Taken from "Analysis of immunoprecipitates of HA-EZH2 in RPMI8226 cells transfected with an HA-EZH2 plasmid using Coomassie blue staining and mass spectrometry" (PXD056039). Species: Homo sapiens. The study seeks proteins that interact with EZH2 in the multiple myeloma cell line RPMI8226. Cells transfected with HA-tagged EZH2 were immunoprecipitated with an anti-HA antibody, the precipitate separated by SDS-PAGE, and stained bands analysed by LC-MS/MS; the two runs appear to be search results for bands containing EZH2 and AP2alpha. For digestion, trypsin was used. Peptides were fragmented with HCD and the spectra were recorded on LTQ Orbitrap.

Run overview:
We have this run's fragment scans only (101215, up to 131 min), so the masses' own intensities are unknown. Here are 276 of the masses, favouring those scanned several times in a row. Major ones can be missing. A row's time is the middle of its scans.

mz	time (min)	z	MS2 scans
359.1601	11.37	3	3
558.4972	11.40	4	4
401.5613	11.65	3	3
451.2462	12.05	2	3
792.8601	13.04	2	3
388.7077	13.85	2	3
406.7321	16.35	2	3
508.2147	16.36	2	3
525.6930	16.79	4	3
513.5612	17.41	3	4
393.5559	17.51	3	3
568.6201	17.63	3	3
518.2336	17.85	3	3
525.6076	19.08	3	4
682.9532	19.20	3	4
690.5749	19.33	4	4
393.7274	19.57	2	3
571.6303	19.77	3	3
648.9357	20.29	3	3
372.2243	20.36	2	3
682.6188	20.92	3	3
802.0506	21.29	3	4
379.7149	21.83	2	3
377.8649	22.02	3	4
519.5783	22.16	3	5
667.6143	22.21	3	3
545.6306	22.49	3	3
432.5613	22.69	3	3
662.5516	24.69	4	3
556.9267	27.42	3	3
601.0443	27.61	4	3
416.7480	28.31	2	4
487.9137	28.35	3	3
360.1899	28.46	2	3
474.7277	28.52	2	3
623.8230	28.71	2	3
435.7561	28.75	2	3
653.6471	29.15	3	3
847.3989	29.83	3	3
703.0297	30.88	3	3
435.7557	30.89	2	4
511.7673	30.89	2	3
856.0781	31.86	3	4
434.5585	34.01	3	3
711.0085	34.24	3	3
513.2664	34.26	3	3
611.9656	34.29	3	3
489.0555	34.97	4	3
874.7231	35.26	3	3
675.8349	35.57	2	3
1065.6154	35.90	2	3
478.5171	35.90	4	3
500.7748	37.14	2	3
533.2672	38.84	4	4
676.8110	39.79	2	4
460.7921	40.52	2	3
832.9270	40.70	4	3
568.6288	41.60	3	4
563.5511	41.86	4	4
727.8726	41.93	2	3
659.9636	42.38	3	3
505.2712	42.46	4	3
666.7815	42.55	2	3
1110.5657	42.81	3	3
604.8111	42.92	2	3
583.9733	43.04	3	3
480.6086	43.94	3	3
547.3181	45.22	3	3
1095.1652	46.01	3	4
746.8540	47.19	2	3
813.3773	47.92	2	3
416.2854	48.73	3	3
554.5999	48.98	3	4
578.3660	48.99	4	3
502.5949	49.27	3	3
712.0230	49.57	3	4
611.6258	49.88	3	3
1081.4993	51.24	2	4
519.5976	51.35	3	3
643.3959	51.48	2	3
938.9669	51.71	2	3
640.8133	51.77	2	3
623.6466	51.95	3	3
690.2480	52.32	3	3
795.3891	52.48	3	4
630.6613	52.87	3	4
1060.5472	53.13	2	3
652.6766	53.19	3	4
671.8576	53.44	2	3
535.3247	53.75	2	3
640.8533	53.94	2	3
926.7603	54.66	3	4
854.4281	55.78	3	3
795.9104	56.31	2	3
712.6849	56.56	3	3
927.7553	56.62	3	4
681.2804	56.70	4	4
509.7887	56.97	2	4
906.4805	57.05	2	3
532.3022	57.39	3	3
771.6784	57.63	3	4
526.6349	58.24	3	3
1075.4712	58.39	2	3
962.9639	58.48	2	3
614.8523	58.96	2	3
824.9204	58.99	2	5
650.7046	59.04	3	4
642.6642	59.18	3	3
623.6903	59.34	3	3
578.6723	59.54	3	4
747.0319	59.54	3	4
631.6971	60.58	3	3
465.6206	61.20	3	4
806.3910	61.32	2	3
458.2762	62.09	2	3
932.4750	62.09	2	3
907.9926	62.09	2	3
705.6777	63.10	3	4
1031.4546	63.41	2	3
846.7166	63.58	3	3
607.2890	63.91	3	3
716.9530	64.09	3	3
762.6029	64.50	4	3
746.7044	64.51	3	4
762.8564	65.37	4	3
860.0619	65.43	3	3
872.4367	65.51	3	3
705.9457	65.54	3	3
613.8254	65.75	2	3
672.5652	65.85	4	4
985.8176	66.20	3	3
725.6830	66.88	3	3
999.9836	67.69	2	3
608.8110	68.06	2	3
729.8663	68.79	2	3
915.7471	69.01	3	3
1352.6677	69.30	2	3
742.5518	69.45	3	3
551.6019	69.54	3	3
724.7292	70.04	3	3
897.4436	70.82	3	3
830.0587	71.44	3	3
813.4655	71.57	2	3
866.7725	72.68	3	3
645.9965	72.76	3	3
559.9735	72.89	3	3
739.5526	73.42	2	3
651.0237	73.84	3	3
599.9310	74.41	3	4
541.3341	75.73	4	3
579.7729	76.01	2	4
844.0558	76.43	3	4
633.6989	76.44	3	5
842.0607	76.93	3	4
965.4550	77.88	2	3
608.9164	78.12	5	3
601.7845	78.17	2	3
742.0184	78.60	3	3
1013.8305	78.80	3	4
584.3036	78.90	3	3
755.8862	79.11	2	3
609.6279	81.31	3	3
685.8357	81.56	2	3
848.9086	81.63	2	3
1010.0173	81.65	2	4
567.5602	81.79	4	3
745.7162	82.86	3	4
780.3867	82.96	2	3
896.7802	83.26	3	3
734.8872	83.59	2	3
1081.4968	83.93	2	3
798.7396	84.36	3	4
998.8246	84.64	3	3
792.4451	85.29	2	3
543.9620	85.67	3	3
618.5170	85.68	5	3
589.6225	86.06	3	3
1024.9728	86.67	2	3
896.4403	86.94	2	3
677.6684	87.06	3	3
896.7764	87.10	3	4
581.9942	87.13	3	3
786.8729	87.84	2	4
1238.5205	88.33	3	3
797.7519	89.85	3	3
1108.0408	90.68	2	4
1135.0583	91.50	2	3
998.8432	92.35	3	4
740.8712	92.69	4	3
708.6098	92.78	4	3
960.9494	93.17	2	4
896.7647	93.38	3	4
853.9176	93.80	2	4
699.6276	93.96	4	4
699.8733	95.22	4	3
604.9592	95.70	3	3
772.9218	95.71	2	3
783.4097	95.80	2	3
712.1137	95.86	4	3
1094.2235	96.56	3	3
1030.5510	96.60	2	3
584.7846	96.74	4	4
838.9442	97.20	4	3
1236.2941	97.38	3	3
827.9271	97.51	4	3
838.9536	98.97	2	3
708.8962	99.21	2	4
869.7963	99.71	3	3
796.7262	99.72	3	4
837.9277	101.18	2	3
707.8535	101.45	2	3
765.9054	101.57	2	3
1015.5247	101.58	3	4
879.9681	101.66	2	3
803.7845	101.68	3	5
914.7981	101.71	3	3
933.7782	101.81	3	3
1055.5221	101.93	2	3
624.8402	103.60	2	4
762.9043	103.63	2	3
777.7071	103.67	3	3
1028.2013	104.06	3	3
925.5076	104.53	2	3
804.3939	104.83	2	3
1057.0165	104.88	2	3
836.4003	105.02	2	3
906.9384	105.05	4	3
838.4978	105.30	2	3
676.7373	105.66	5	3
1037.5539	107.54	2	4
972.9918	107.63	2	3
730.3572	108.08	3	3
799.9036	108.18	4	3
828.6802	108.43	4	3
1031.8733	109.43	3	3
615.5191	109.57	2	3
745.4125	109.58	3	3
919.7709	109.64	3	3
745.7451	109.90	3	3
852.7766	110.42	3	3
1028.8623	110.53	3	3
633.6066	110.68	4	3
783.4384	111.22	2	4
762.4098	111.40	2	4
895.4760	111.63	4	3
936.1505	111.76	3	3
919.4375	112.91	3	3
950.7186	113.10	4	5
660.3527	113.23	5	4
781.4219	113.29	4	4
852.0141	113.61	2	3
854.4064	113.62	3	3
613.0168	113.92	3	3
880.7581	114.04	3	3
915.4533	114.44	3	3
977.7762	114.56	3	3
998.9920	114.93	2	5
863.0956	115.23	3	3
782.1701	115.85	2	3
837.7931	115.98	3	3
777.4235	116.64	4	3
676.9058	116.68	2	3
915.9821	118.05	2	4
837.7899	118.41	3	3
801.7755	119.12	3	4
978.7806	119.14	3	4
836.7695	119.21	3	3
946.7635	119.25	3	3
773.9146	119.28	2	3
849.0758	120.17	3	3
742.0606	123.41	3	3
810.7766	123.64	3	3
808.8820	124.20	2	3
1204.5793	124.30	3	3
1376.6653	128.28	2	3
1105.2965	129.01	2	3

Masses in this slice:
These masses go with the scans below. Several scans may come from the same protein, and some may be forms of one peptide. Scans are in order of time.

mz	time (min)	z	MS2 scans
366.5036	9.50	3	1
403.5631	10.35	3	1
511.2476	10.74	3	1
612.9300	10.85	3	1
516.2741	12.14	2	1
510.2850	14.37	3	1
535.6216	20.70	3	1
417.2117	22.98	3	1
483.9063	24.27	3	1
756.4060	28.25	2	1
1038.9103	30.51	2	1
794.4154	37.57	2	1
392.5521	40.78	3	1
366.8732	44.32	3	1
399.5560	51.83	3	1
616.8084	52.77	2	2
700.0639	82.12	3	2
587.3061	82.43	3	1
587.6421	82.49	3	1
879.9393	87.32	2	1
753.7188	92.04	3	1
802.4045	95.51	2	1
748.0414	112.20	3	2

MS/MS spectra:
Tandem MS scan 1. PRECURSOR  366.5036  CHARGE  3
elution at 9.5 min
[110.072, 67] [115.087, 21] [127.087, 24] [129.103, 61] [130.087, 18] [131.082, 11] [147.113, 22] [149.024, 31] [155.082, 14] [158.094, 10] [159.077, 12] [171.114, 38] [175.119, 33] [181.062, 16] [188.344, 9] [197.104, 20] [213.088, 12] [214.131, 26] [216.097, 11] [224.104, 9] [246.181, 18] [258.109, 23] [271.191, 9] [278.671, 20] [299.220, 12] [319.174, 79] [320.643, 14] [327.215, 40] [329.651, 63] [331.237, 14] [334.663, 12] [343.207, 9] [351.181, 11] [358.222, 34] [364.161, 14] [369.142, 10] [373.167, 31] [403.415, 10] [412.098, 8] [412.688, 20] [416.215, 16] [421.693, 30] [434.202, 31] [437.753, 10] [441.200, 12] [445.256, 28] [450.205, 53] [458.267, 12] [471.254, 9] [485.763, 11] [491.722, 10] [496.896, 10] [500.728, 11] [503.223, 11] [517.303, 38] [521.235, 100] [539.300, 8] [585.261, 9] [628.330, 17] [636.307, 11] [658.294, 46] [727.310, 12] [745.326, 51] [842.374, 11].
Peak identities: 110.072 = immonium H, 127.087 = internal GP-28, 131.082 = internal TG-28, 155.082 = internal GP, 158.094 = y1-17, 159.077 = internal TG, 171.114 = a2, 175.119 = y1, 214.131 = y2-18, 319.174 = y3, 320.643 = y6-18^2, 329.651 = y6^2, 364.161 = y7-18^2, 373.167 = y7^2, 412.688 = y8-18^2, 421.693 = y8^2, 434.202 = y4, 441.200 = y9-18^2, 450.205 = y9^2, 491.722 = y10-18^2, 500.728 = y10^2, 503.223 = y5-18, 521.235 = y5, 658.294 = y6, 727.310 = y7-18, 745.326 = y7, 842.374 = y8
Best hit: PTGPSHSDSGR
Chance of being right: 0.99
Also possible: none
From: Leucine zipper putative tumor suppressor 2 (LZTS2, Q9BRK4)

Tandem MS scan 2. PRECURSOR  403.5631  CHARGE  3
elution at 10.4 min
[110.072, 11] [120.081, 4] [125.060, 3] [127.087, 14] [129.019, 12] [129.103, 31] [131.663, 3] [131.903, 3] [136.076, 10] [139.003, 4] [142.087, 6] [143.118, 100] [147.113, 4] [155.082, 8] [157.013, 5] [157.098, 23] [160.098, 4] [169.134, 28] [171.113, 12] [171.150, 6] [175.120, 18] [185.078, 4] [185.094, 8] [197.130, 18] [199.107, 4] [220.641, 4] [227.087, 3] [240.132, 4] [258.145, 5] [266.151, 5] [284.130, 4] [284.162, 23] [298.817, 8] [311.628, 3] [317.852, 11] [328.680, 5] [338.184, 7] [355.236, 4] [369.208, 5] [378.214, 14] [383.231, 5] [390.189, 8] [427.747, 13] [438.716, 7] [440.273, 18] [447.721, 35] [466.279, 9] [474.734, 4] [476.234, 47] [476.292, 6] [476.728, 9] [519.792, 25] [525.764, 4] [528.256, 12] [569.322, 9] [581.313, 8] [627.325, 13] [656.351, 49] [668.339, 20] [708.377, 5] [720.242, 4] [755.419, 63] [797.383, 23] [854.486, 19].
Peak identities: 110.072 = immonium H, 129.103 = y1-18, 143.118 = a2, 147.113 = y1, 157.098 = internal SP-28, 169.134 = internal PV-28, 171.113 = b2, 185.094 = internal SP, 197.130 = internal PV, 220.641 = y3^2, 240.132 = b3-18, 258.145 = b3, 266.151 = internal SPV-18, 284.162 = internal SPV, 317.852 = y8^3, 328.680 = y5^2, 369.208 = y6-18^2, 378.214 = y6^2, 383.231 = internal SPVV, 427.747 = y7^2, 440.273 = y3, 519.792 = y9^2, 569.322 = y4, 656.351 = y5, 755.419 = y6, 854.486 = y7
Best hit: GISPVVSEHRK
Chance of being right: 0.99
Also possible: none
From: Ataxin-2 (ATXN2, Q99700)

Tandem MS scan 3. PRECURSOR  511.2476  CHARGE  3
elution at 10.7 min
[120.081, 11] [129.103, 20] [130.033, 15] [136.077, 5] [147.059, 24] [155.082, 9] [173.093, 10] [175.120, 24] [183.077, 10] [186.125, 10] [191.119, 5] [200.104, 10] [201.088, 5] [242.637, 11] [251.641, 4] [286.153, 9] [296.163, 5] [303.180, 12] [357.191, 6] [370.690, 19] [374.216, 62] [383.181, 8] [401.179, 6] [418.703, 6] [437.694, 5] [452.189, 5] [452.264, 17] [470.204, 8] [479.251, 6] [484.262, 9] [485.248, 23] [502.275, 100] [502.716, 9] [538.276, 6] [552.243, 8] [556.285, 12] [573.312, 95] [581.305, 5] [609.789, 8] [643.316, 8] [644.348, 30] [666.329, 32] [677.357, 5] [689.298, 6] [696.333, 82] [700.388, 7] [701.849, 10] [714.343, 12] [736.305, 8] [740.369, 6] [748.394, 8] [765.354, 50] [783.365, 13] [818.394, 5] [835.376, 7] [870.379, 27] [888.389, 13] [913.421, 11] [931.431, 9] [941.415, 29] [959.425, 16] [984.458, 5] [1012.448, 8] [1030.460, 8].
Peak identities: 173.093 = a2, 175.120 = y1, 183.077 = b2-18, 200.104 = internal AQ, 201.088 = b2, 251.641 = y4^2, 286.153 = y2-17, 296.163 = b3-18, 303.180 = y2, 357.191 = y3-17, 374.216 = y3, 401.179 = internal RED, 452.264 = b4-18, 484.262 = y4-18, 485.248 = y4-17, 502.275 = y4, 556.285 = y5-17, 573.312 = y5, 581.305 = b5-18, 609.789 = y10^2, 644.348 = y6, 666.329 = y11^2, 696.333 = b6-18, 701.849 = y12^2, 714.343 = b6, 818.394 = y7, 870.379 = b7-18, 888.389 = b7, 931.431 = a8, 941.415 = b8-18, 959.425 = b8, 1012.448 = b9-18, 1030.460 = b9
Best hit: EALREDC[Propionamide]AAQAQR
Chance of being right: 0.90
Also possible: none
From: Leucine zipper putative tumor suppressor 2 (LZTS2, Q9BRK4)

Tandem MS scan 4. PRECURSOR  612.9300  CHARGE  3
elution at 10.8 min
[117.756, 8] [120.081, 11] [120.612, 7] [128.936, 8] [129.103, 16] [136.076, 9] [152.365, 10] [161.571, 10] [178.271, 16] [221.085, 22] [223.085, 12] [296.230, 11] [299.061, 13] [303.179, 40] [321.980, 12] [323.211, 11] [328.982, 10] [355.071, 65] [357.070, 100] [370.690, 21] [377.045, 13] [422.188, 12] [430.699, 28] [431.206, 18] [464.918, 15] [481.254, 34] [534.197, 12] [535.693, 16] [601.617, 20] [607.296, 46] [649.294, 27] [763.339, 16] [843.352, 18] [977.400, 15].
Peak identities: 120.081 = immonium F, 303.179 = y2, 422.188 = y8-17^2, 430.699 = y8^2, 649.294 = y6, 763.339 = y7, 977.400 = b9
Best hit: STSHTSDFNPNSGSDQR
Chance of being right: 0.90
Also possible: none
From: Ataxin-2 (ATXN2, Q99700)

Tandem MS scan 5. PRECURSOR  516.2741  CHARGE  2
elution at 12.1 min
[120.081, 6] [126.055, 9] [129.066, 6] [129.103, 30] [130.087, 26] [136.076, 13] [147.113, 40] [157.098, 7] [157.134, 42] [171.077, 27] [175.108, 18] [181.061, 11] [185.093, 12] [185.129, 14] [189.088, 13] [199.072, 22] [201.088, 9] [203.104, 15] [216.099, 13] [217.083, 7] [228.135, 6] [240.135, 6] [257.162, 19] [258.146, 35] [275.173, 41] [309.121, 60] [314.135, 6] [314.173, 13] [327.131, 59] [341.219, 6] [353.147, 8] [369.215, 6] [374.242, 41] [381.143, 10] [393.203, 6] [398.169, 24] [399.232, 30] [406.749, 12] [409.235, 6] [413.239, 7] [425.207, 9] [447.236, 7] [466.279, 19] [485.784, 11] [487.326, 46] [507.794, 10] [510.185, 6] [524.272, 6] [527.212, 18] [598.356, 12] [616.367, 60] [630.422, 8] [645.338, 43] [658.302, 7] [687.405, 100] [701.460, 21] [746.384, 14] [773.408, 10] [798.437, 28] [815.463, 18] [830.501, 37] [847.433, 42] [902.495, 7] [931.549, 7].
Peak identities: 129.103 = y1-18, 130.087 = y1-17, 147.113 = y1, 189.088 = a2, 199.072 = b2-18, 201.088 = internal AE, 216.099 = internal SQ, 217.083 = b2, 228.135 = internal VQ, 257.162 = y2-18, 258.146 = y2-17, 275.173 = y2, 314.173 = internal AEL, 327.131 = b3-18, 341.219 = internal LVQ, 374.242 = y3, 398.169 = b4-18, 399.232 = y7-18^2, 413.239 = internal AELV, 487.326 = y4, 527.212 = b5-18, 598.356 = y5-18, 616.367 = y5, 658.302 = b6, 687.405 = y6, 798.437 = y7-17, 815.463 = y7, 902.495 = y8
Best hit: ESQAELVQK
Chance of being right: 0.99
Also possible: none
From: Leucine zipper putative tumor suppressor 2 (LZTS2, Q9BRK4)

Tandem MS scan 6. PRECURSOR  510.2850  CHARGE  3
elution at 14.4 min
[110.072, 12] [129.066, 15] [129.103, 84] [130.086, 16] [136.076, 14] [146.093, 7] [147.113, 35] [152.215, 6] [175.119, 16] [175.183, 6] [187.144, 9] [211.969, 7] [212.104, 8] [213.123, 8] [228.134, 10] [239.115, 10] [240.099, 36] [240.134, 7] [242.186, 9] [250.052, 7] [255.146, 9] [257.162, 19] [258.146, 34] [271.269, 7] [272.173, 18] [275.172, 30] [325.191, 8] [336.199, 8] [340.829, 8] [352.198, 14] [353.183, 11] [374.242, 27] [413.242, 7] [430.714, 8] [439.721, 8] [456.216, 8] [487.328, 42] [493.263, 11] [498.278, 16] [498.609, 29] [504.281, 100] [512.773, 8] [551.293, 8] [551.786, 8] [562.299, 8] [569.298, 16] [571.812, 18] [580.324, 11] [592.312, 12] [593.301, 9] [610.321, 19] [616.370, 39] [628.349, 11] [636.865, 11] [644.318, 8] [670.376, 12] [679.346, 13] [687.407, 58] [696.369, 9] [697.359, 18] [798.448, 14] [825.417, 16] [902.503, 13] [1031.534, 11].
Compared with scan 5, this peptide measures about 497.30 Da heavier. Shared peaks include that scan's y1, y2, y3, y4, y5, y6 and y8.
Peak identities: 129.103 = y1-18, 130.086 = y1-17, 147.113 = y1, 228.134 = internal VQ, 239.115 = b2-18, 240.099 = b2-17, 242.186 = internal LK, 257.162 = y2-18, 258.146 = y2-17, 275.172 = y2, 352.198 = b3-18, 353.183 = b3-17, 374.242 = y3, 413.242 = internal AELV, 487.328 = y4, 504.281 = prec-18^3, 569.298 = b10-18^2, 571.812 = y10-17^2, 580.324 = y10^2, 610.321 = b5-17, 616.370 = y5, 628.349 = y11-17^2, 636.865 = y11^2, 670.376 = y6-17, 687.407 = y6, 696.369 = b6-18, 697.359 = b6-17, 798.448 = y7-17, 825.417 = b7-17, 902.503 = y8, 1031.534 = y9
Best hit: QQLKESQAELVQK
Chance of being right: 0.99
Also possible: none
From: Leucine zipper putative tumor suppressor 2 (LZTS2, Q9BRK4)

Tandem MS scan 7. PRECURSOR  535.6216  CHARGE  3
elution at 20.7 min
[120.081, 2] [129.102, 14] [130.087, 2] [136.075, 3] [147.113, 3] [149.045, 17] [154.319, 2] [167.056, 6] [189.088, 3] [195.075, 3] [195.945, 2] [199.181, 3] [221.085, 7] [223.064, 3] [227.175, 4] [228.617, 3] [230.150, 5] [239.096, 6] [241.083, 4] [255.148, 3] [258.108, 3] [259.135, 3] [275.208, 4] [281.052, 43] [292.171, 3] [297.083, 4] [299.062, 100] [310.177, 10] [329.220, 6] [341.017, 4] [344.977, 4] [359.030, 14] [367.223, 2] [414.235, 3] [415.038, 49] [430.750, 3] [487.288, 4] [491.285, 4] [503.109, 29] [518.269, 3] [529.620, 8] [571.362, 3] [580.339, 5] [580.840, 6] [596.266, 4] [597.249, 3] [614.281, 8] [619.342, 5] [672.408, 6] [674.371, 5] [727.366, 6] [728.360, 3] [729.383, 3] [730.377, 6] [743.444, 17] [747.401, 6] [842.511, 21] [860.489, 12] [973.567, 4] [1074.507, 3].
Peak identities: 129.102 = y1-18, 130.087 = y1-17, 147.113 = y1, 241.083 = b2-17, 258.108 = b2, 275.208 = y2, 310.177 = y5^2, 430.750 = y7^2, 487.288 = y8^2, 491.285 = y4, 529.620 = prec-18^3, 580.339 = y10^2, 580.840 = y10^2+i, 614.281 = b6-18, 619.342 = y5, 674.371 = y12^2, 727.366 = b7-18, 729.383 = y6-18, 730.377 = y6-17, 747.401 = y6, 860.489 = y7, 973.567 = y8
Best hit: QESTSVLLQQSEKK
Chance of being right: 0.99
Also possible: none
From: Desmoglein-2 (DSG2, Q14126)

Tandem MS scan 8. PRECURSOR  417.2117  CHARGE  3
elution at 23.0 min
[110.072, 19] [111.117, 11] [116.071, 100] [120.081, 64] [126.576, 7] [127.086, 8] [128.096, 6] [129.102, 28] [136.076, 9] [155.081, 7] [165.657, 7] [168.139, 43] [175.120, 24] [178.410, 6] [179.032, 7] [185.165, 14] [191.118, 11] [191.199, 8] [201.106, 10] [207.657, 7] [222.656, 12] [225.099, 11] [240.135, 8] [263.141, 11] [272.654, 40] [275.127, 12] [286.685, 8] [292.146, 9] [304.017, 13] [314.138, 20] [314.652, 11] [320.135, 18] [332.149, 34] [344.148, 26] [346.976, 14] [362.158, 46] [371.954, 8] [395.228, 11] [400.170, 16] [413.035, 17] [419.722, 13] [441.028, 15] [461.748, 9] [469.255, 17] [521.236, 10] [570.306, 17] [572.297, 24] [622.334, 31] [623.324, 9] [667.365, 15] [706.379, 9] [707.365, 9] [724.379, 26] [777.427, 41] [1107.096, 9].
Peak identities: 110.072 = immonium H, 120.081 = immonium F, 175.120 = y1, 275.127 = b2, 292.146 = b6^2, 314.138 = b3-18, 332.149 = b3, 469.255 = y3, 570.306 = y4, 667.365 = y5, 706.379 = y6-18, 707.365 = y6-17, 724.379 = y6
Best hit: HHGPPGPTFFR
Chance of being right: 0.99
Also possible: none
From: Leucine zipper putative tumor suppressor 2 (LZTS2, Q9BRK4)

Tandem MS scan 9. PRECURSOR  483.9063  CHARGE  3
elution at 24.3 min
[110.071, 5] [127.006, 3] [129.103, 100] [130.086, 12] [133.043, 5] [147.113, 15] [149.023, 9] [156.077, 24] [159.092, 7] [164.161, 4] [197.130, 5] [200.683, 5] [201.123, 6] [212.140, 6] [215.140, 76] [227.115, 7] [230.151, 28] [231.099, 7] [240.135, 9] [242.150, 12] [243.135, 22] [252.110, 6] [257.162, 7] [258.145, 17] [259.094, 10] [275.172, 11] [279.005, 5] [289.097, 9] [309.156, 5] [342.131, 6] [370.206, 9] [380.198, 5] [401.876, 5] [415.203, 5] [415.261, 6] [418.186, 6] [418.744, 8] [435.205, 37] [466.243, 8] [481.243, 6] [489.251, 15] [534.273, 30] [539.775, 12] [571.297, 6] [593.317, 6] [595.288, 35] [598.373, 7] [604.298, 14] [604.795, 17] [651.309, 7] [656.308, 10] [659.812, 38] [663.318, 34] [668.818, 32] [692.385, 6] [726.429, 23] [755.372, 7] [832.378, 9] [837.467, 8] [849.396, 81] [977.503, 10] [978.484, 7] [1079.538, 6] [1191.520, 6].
Peak identities: 129.103 = y1-18, 130.086 = y1-17, 133.043 = immonium C(cam), 147.113 = y1, 159.092 = immonium W, 212.140 = internal TK-18, 215.140 = a2, 230.151 = internal TK, 231.099 = internal ET, 243.135 = b2, 257.162 = y2-18, 258.145 = y2-17, 259.094 = internal EE, 275.172 = y2, 289.097 = internal C[Carbamidomethyl]Q, 415.203 = internal WEV, 435.205 = y3, 489.251 = y7^2, 534.273 = y4, 539.775 = y8^2, 595.288 = y9-18^2, 604.298 = y9^2, 604.795 = y9^2+i, 659.812 = y10-18^2, 663.318 = y5, 668.818 = y10^2, 832.378 = y6-17, 849.396 = y6, 977.503 = y7
Best hit: LEETKWEVC[Carbamidomethyl]QK
Chance of being right: 0.99
Also possible: none
From: Leucine zipper putative tumor suppressor 2 (LZTS2, Q9BRK4) (or a close relative)

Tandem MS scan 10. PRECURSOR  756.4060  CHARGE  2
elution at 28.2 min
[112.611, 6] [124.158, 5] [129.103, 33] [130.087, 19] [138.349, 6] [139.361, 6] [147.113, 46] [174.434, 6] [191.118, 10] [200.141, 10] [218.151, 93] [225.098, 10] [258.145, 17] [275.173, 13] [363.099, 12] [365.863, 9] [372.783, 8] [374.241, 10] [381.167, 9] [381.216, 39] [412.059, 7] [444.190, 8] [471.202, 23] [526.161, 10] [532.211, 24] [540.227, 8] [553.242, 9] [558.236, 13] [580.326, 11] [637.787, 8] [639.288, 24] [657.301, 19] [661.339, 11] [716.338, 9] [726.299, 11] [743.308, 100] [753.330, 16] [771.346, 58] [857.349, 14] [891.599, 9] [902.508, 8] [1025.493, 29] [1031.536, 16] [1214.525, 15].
Relative to scan 6, the neutral mass is about 17.04 Da lighter. The peaks in common include scan 6's y1, y2, y3, y9 and y10^2.
Peak identities: 129.103 = y1-18, 130.087 = y1-17, 147.113 = y1, 258.145 = y2-17, 275.173 = y2, 374.241 = y3, 580.326 = y10^2, 1025.493 = b9, 1031.536 = y9
Best hit: [Gln->pyro-Glu]-QQLKESQAELVQK
Chance of being right: 0.99
Also possible: none
From: Leucine zipper putative tumor suppressor 2 (LZTS2, Q9BRK4)

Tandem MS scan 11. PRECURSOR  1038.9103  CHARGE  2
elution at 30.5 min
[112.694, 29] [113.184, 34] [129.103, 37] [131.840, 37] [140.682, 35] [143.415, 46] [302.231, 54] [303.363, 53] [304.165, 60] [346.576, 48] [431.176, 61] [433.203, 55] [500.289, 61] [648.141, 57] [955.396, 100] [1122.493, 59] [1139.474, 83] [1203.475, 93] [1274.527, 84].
Peak identities: 304.165 = y2, 431.176 = b4, 433.203 = y3, 955.396 = y7, 1139.474 = y9-64, 1203.475 = y9, 1274.527 = y10
Best hit: DSLDENEATM[Oxidation]C[Carbamidomethyl]QAYEER
Chance of being right: 0.90
Also possible: none
From: Leucine zipper putative tumor suppressor 2 (LZTS2, Q9BRK4)

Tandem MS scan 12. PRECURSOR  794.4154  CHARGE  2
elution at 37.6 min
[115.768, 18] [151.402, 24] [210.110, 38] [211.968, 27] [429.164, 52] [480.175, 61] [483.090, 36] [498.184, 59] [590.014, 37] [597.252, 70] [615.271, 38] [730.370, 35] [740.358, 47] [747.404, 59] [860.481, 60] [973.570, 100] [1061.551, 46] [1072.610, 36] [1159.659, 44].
Relative to scan 7, the neutral mass is about 17.03 Da lighter. The peaks in common include scan 7's y6, y7 and y8.
Peak identities: 429.164 = b4, 498.184 = b5-18, 597.252 = b6-18, 615.271 = b6, 730.370 = y6-17, 747.404 = y6, 860.481 = y7, 973.570 = y8, 1159.659 = y10
Best hit: [Gln->pyro-Glu]-QESTSVLLQQSEKK
Chance of being right: 0.90
Also possible: none
From: Desmoglein-2 (DSG2, Q14126)

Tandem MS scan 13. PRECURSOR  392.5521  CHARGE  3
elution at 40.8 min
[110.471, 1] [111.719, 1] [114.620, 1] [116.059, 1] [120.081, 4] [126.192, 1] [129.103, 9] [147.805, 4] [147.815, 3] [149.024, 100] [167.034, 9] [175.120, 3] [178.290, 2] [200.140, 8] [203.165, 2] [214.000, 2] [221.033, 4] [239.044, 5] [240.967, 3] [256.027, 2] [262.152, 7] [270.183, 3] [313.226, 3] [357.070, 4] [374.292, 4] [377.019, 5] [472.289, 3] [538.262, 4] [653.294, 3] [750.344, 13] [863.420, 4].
Peak identities: 120.081 = immonium F, 175.120 = y1, 262.152 = y2, 313.226 = b3, 538.262 = y4, 653.294 = y5, 750.344 = y6, 863.420 = y7
Best hit: LAKLPDFESR
Chance of being right: 0.99
Also possible: none
From: Desmoglein-2 (DSG2, Q14126)

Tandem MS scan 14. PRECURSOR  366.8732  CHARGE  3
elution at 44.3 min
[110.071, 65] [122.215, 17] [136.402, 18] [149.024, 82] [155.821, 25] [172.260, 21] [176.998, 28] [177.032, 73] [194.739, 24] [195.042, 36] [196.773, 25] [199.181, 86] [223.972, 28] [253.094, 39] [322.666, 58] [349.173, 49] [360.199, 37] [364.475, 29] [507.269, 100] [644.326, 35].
Peak identities: 110.071 = immonium H, 199.181 = a2, 253.094 = internal DH, 322.666 = y5^2, 360.199 = y3, 507.269 = y4, 644.326 = y5
Best hit: ILLDHFANR
Chance of being right: 0.45
Also possible: LLLDHFANR 0.45
From: Neurogenic locus notch homolog protein 2 (NOTCH2, Q04721) (or a close relative)

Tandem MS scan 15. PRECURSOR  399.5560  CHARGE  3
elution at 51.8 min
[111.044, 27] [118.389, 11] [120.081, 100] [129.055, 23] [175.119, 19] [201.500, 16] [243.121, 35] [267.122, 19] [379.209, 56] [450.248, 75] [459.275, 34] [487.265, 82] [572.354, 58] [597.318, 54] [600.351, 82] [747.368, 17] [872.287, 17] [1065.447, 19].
Peak identities: 120.081 = immonium F, 175.119 = y1, 379.209 = y3, 450.248 = y4, 487.265 = b5, 572.354 = a6, 597.318 = y5, 600.351 = b6
Best hit: RTASALFAGFR
Chance of being right: 0.99
Also possible: none
From: WD repeat-containing protein 36 (WDR36, Q8NI36)

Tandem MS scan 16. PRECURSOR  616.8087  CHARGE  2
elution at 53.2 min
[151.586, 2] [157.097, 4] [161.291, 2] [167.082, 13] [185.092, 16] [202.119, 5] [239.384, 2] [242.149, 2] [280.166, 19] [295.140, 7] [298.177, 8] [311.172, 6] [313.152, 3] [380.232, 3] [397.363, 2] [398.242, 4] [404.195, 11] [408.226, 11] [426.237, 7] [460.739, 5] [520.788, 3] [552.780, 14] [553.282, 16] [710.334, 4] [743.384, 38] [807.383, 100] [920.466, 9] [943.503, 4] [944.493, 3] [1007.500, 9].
Peak identities: 157.097 = internal PS-28, 167.082 = internal PS-18, 185.092 = internal PS, 280.166 = internal PSL-18, 295.140 = b4-18, 298.177 = internal PSL, 313.152 = b4, 398.242 = a5, 404.195 = y7^2, 408.226 = b5-18, 426.237 = b5, 460.739 = y8^2, 552.780 = y10^2, 553.282 = y10^2+i, 710.334 = y6, 743.384 = y7-64, 807.383 = y7, 920.466 = y8, 943.503 = y9-64, 1007.500 = y9
Best hit: GAPSLPSFM[Oxidation]GPR
Chance of being right: 0.90
Also possible: none
From: Leucine zipper putative tumor suppressor 2 (LZTS2, Q9BRK4)

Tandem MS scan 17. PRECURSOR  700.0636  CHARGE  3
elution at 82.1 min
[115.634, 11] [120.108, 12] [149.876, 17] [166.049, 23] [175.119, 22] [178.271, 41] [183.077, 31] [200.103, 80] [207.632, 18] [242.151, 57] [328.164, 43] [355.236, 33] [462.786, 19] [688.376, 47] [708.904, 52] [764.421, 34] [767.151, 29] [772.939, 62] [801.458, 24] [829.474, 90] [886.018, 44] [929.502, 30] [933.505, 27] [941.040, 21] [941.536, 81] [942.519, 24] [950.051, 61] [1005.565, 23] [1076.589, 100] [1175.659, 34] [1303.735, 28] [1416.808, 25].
Peak identities: 175.119 = y1, 183.077 = b2-17, 200.103 = b2, 242.151 = internal QL, 328.164 = b3, 355.236 = internal QLL, 688.376 = y5, 708.904 = y11^2, 764.421 = y12-17^2, 772.939 = y12^2, 801.458 = y6, 829.474 = y13^2, 886.018 = y14^2, 929.502 = y7, 941.040 = y15-18^2, 941.536 = y15-17^2, 950.051 = y15^2, 1005.565 = b9-17, 1076.589 = y8, 1175.659 = y9, 1303.735 = y10, 1416.808 = y11
Best hit: AQQLLQLQVFQLQQEKR
Chance of being right: 0.99
Also possible: none
From: Leucine zipper putative tumor suppressor 2 (LZTS2, Q9BRK4)

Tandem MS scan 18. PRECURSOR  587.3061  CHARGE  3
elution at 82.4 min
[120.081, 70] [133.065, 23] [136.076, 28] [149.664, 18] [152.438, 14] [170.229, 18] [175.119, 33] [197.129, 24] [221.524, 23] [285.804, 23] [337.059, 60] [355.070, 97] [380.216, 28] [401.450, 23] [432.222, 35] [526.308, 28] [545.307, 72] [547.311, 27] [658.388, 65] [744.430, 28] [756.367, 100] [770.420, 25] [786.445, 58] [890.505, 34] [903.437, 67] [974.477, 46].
Peak identities: 120.081 = immonium F, 175.119 = y1, 432.222 = y3, 526.308 = b4, 545.307 = y4, 658.388 = y5, 756.367 = b6, 786.445 = y6, 903.437 = b7, 974.477 = b8
Best hit: RQLQDDFAQLLQER
Chance of being right: 0.99
Also possible: none
From: Leucine zipper putative tumor suppressor 2 (LZTS2, Q9BRK4)

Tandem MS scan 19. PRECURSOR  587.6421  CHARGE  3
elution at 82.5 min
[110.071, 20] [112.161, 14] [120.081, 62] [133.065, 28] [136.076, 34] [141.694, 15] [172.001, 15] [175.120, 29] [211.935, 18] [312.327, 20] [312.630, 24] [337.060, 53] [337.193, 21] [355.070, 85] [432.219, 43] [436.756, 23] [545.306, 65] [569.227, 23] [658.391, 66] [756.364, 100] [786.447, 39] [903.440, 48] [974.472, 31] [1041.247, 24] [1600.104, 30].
Peak identities: 120.081 = immonium F, 175.120 = y1, 432.219 = y3, 545.306 = y4, 658.391 = y5, 756.364 = b6, 786.447 = y6, 903.440 = b7, 974.472 = b8
Best hit: RQLQDDFAQLLQER via the M+1 peak
Chance of being right: 0.99
Also possible: none
From: Leucine zipper putative tumor suppressor 2 (LZTS2, Q9BRK4)

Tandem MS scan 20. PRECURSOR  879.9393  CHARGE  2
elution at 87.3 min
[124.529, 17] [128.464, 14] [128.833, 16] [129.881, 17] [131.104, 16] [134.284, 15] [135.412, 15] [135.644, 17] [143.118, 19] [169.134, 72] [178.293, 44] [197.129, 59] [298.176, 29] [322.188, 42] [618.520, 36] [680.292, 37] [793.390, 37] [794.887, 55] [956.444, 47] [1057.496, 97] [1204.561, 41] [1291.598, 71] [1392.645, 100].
Peak identities: 143.118 = a2, 169.134 = internal VP-28, 197.129 = internal VP, 298.176 = internal PVT, 322.188 = y2, 793.390 = y6, 794.887 = y13^2, 956.444 = y7, 1057.496 = y8, 1204.561 = y9, 1291.598 = y10, 1392.645 = y11
Best hit: AVPVTSFTYINEDFR
Chance of being right: 0.99
Also possible: none
From: Leucine zipper putative tumor suppressor 2 (LZTS2, Q9BRK4)

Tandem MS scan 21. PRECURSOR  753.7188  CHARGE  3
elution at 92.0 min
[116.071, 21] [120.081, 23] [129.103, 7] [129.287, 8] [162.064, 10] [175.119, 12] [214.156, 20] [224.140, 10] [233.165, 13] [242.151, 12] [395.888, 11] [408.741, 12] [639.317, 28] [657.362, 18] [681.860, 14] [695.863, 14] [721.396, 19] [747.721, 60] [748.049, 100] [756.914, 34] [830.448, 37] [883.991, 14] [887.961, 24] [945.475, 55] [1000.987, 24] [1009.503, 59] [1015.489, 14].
Peak identities: 120.081 = immonium F, 175.119 = y1, 214.156 = a2, 224.140 = b2-18, 242.151 = b2, 657.362 = y10^2, 721.396 = y11^2, 747.721 = prec-18^3, 748.049 = prec-17^3, 756.914 = y12^2, 830.448 = y6, 887.961 = y14^2, 945.475 = y15^2, 1000.987 = y16-17^2, 1009.503 = y16^2
Best hit: QLQDDFAQLLQEREQLER
Chance of being right: 0.90
Also possible: none
From: Leucine zipper putative tumor suppressor 2 (LZTS2, Q9BRK4)

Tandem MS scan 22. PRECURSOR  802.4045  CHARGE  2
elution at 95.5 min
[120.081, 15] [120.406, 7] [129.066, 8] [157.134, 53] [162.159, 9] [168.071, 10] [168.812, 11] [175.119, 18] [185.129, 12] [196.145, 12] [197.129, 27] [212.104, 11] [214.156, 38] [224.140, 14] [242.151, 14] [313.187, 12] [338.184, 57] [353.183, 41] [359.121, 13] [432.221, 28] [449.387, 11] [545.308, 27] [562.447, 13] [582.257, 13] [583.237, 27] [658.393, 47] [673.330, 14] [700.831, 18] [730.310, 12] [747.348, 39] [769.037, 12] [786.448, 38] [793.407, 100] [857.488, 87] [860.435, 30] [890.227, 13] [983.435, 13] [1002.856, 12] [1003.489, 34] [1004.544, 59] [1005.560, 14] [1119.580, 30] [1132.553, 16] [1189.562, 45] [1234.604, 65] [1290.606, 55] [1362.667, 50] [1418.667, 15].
Compared with scan 18, the neutral mass is about 156.10 Da lighter. Shared peaks include scan 18's y1, y3, y4, y5 and y6.
Peak identities: 120.081 = immonium F, 175.119 = y1, 214.156 = a2, 224.140 = b2-18, 242.151 = b2, 313.187 = internal AQL, 353.183 = b3-17, 359.121 = internal QDD, 432.221 = y3, 545.308 = y4, 582.257 = b5-18, 583.237 = b5-17, 658.393 = y5, 673.330 = y11-17^2, 730.310 = b6-17, 786.448 = y6, 793.407 = prec-18^2, 857.488 = y7, 1004.544 = y8, 1119.580 = y9, 1234.604 = y10, 1362.667 = y11
Best hit: QLQDDFAQLLQER
Chance of being right: 0.99
Also possible: none
From: Leucine zipper putative tumor suppressor 2 (LZTS2, Q9BRK4)

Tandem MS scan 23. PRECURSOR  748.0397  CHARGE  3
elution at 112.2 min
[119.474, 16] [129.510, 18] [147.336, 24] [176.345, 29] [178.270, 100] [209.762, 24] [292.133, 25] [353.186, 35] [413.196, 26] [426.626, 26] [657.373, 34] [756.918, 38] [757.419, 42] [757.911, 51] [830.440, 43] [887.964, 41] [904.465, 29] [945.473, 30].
Relative to scan 21, the neutral mass is about 17.04 Da lighter. Recurring here: scan 21's y6, y10^2, y12^2, y14^2 and y15^2.
Peak identities: 353.186 = b3, 657.373 = y10^2, 756.918 = y12^2, 757.419 = y12^2+i, 830.440 = y6, 887.964 = y14^2, 945.473 = y15^2
Best hit: [Gln->pyro-Glu]-QLQDDFAQLLQEREQLER
Chance of being right: 0.90
Also possible: none
From: Leucine zipper putative tumor suppressor 2 (LZTS2, Q9BRK4)

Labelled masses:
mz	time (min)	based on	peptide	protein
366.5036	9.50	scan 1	PTGPSHSDSGR	LZTS2
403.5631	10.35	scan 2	GISPVVSEHRK	ATXN2
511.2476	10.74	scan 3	EALREDC[Propionamide]AAQAQR	LZTS2
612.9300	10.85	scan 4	STSHTSDFNPNSGSDQR	ATXN2
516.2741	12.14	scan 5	ESQAELVQK	LZTS2
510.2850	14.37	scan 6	QQLKESQAELVQK	LZTS2
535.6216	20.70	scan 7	QESTSVLLQQSEKK	DSG2
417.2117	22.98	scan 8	HHGPPGPTFFR	LZTS2
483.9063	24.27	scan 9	LEETKWEVC[Carbamidomethyl]QK	LZTS2 (or a close relative)
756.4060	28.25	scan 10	[Gln->pyro-Glu]-QQLKESQAELVQK	LZTS2
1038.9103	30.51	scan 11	DSLDENEATM[Oxidation]C[Carbamidomethyl]QAYEER	LZTS2
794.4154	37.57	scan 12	[Gln->pyro-Glu]-QESTSVLLQQSEKK	DSG2
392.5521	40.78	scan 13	LAKLPDFESR	DSG2
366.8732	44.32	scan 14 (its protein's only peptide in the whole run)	ILLDHFANR (I or L uncertain)	NOTCH2 (or a close relative) (rests on one peptide)
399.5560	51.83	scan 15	RTASALFAGFR	WDR36
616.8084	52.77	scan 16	GAPSLPSFM[Oxidation]GPR	LZTS2
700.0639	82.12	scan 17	AQQLLQLQVFQLQQEKR	LZTS2
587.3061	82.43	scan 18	RQLQDDFAQLLQER	LZTS2
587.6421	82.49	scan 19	RQLQDDFAQLLQER via the M+1 peak	LZTS2
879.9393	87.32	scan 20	AVPVTSFTYINEDFR	LZTS2
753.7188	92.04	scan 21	QLQDDFAQLLQEREQLER	LZTS2
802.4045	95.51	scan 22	QLQDDFAQLLQER	LZTS2
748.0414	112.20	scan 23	[Gln->pyro-Glu]-QLQDDFAQLLQEREQLER	LZTS2

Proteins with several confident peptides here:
- Scans 1, 3, 5, 6, 8, 9, 10, 11, 16, 17, 18, 19, 20, 21, 22 and 23: 13 peptides of Leucine zipper putative tumor suppressor 2 (LZTS2, Q9BRK4). These scans cover residues 47-57, 82-96, 157-168, 265-275, 345-361, 370-382, 386-420, 436-446 and 455-467 of its 669 residues. 1 of the peptides could also come from a close relative.
- Scans 2 and 4: 2 peptides of Ataxin-2 (ATXN2, Q99700). These scans cover residues 528-544 and 782-792 of its 1313 residues.
- Scans 7, 12 and 13: 2 peptides of Desmoglein-2 (DSG2, Q14126). These scans cover residues 449-458 and 549-562 of its 1118 residues.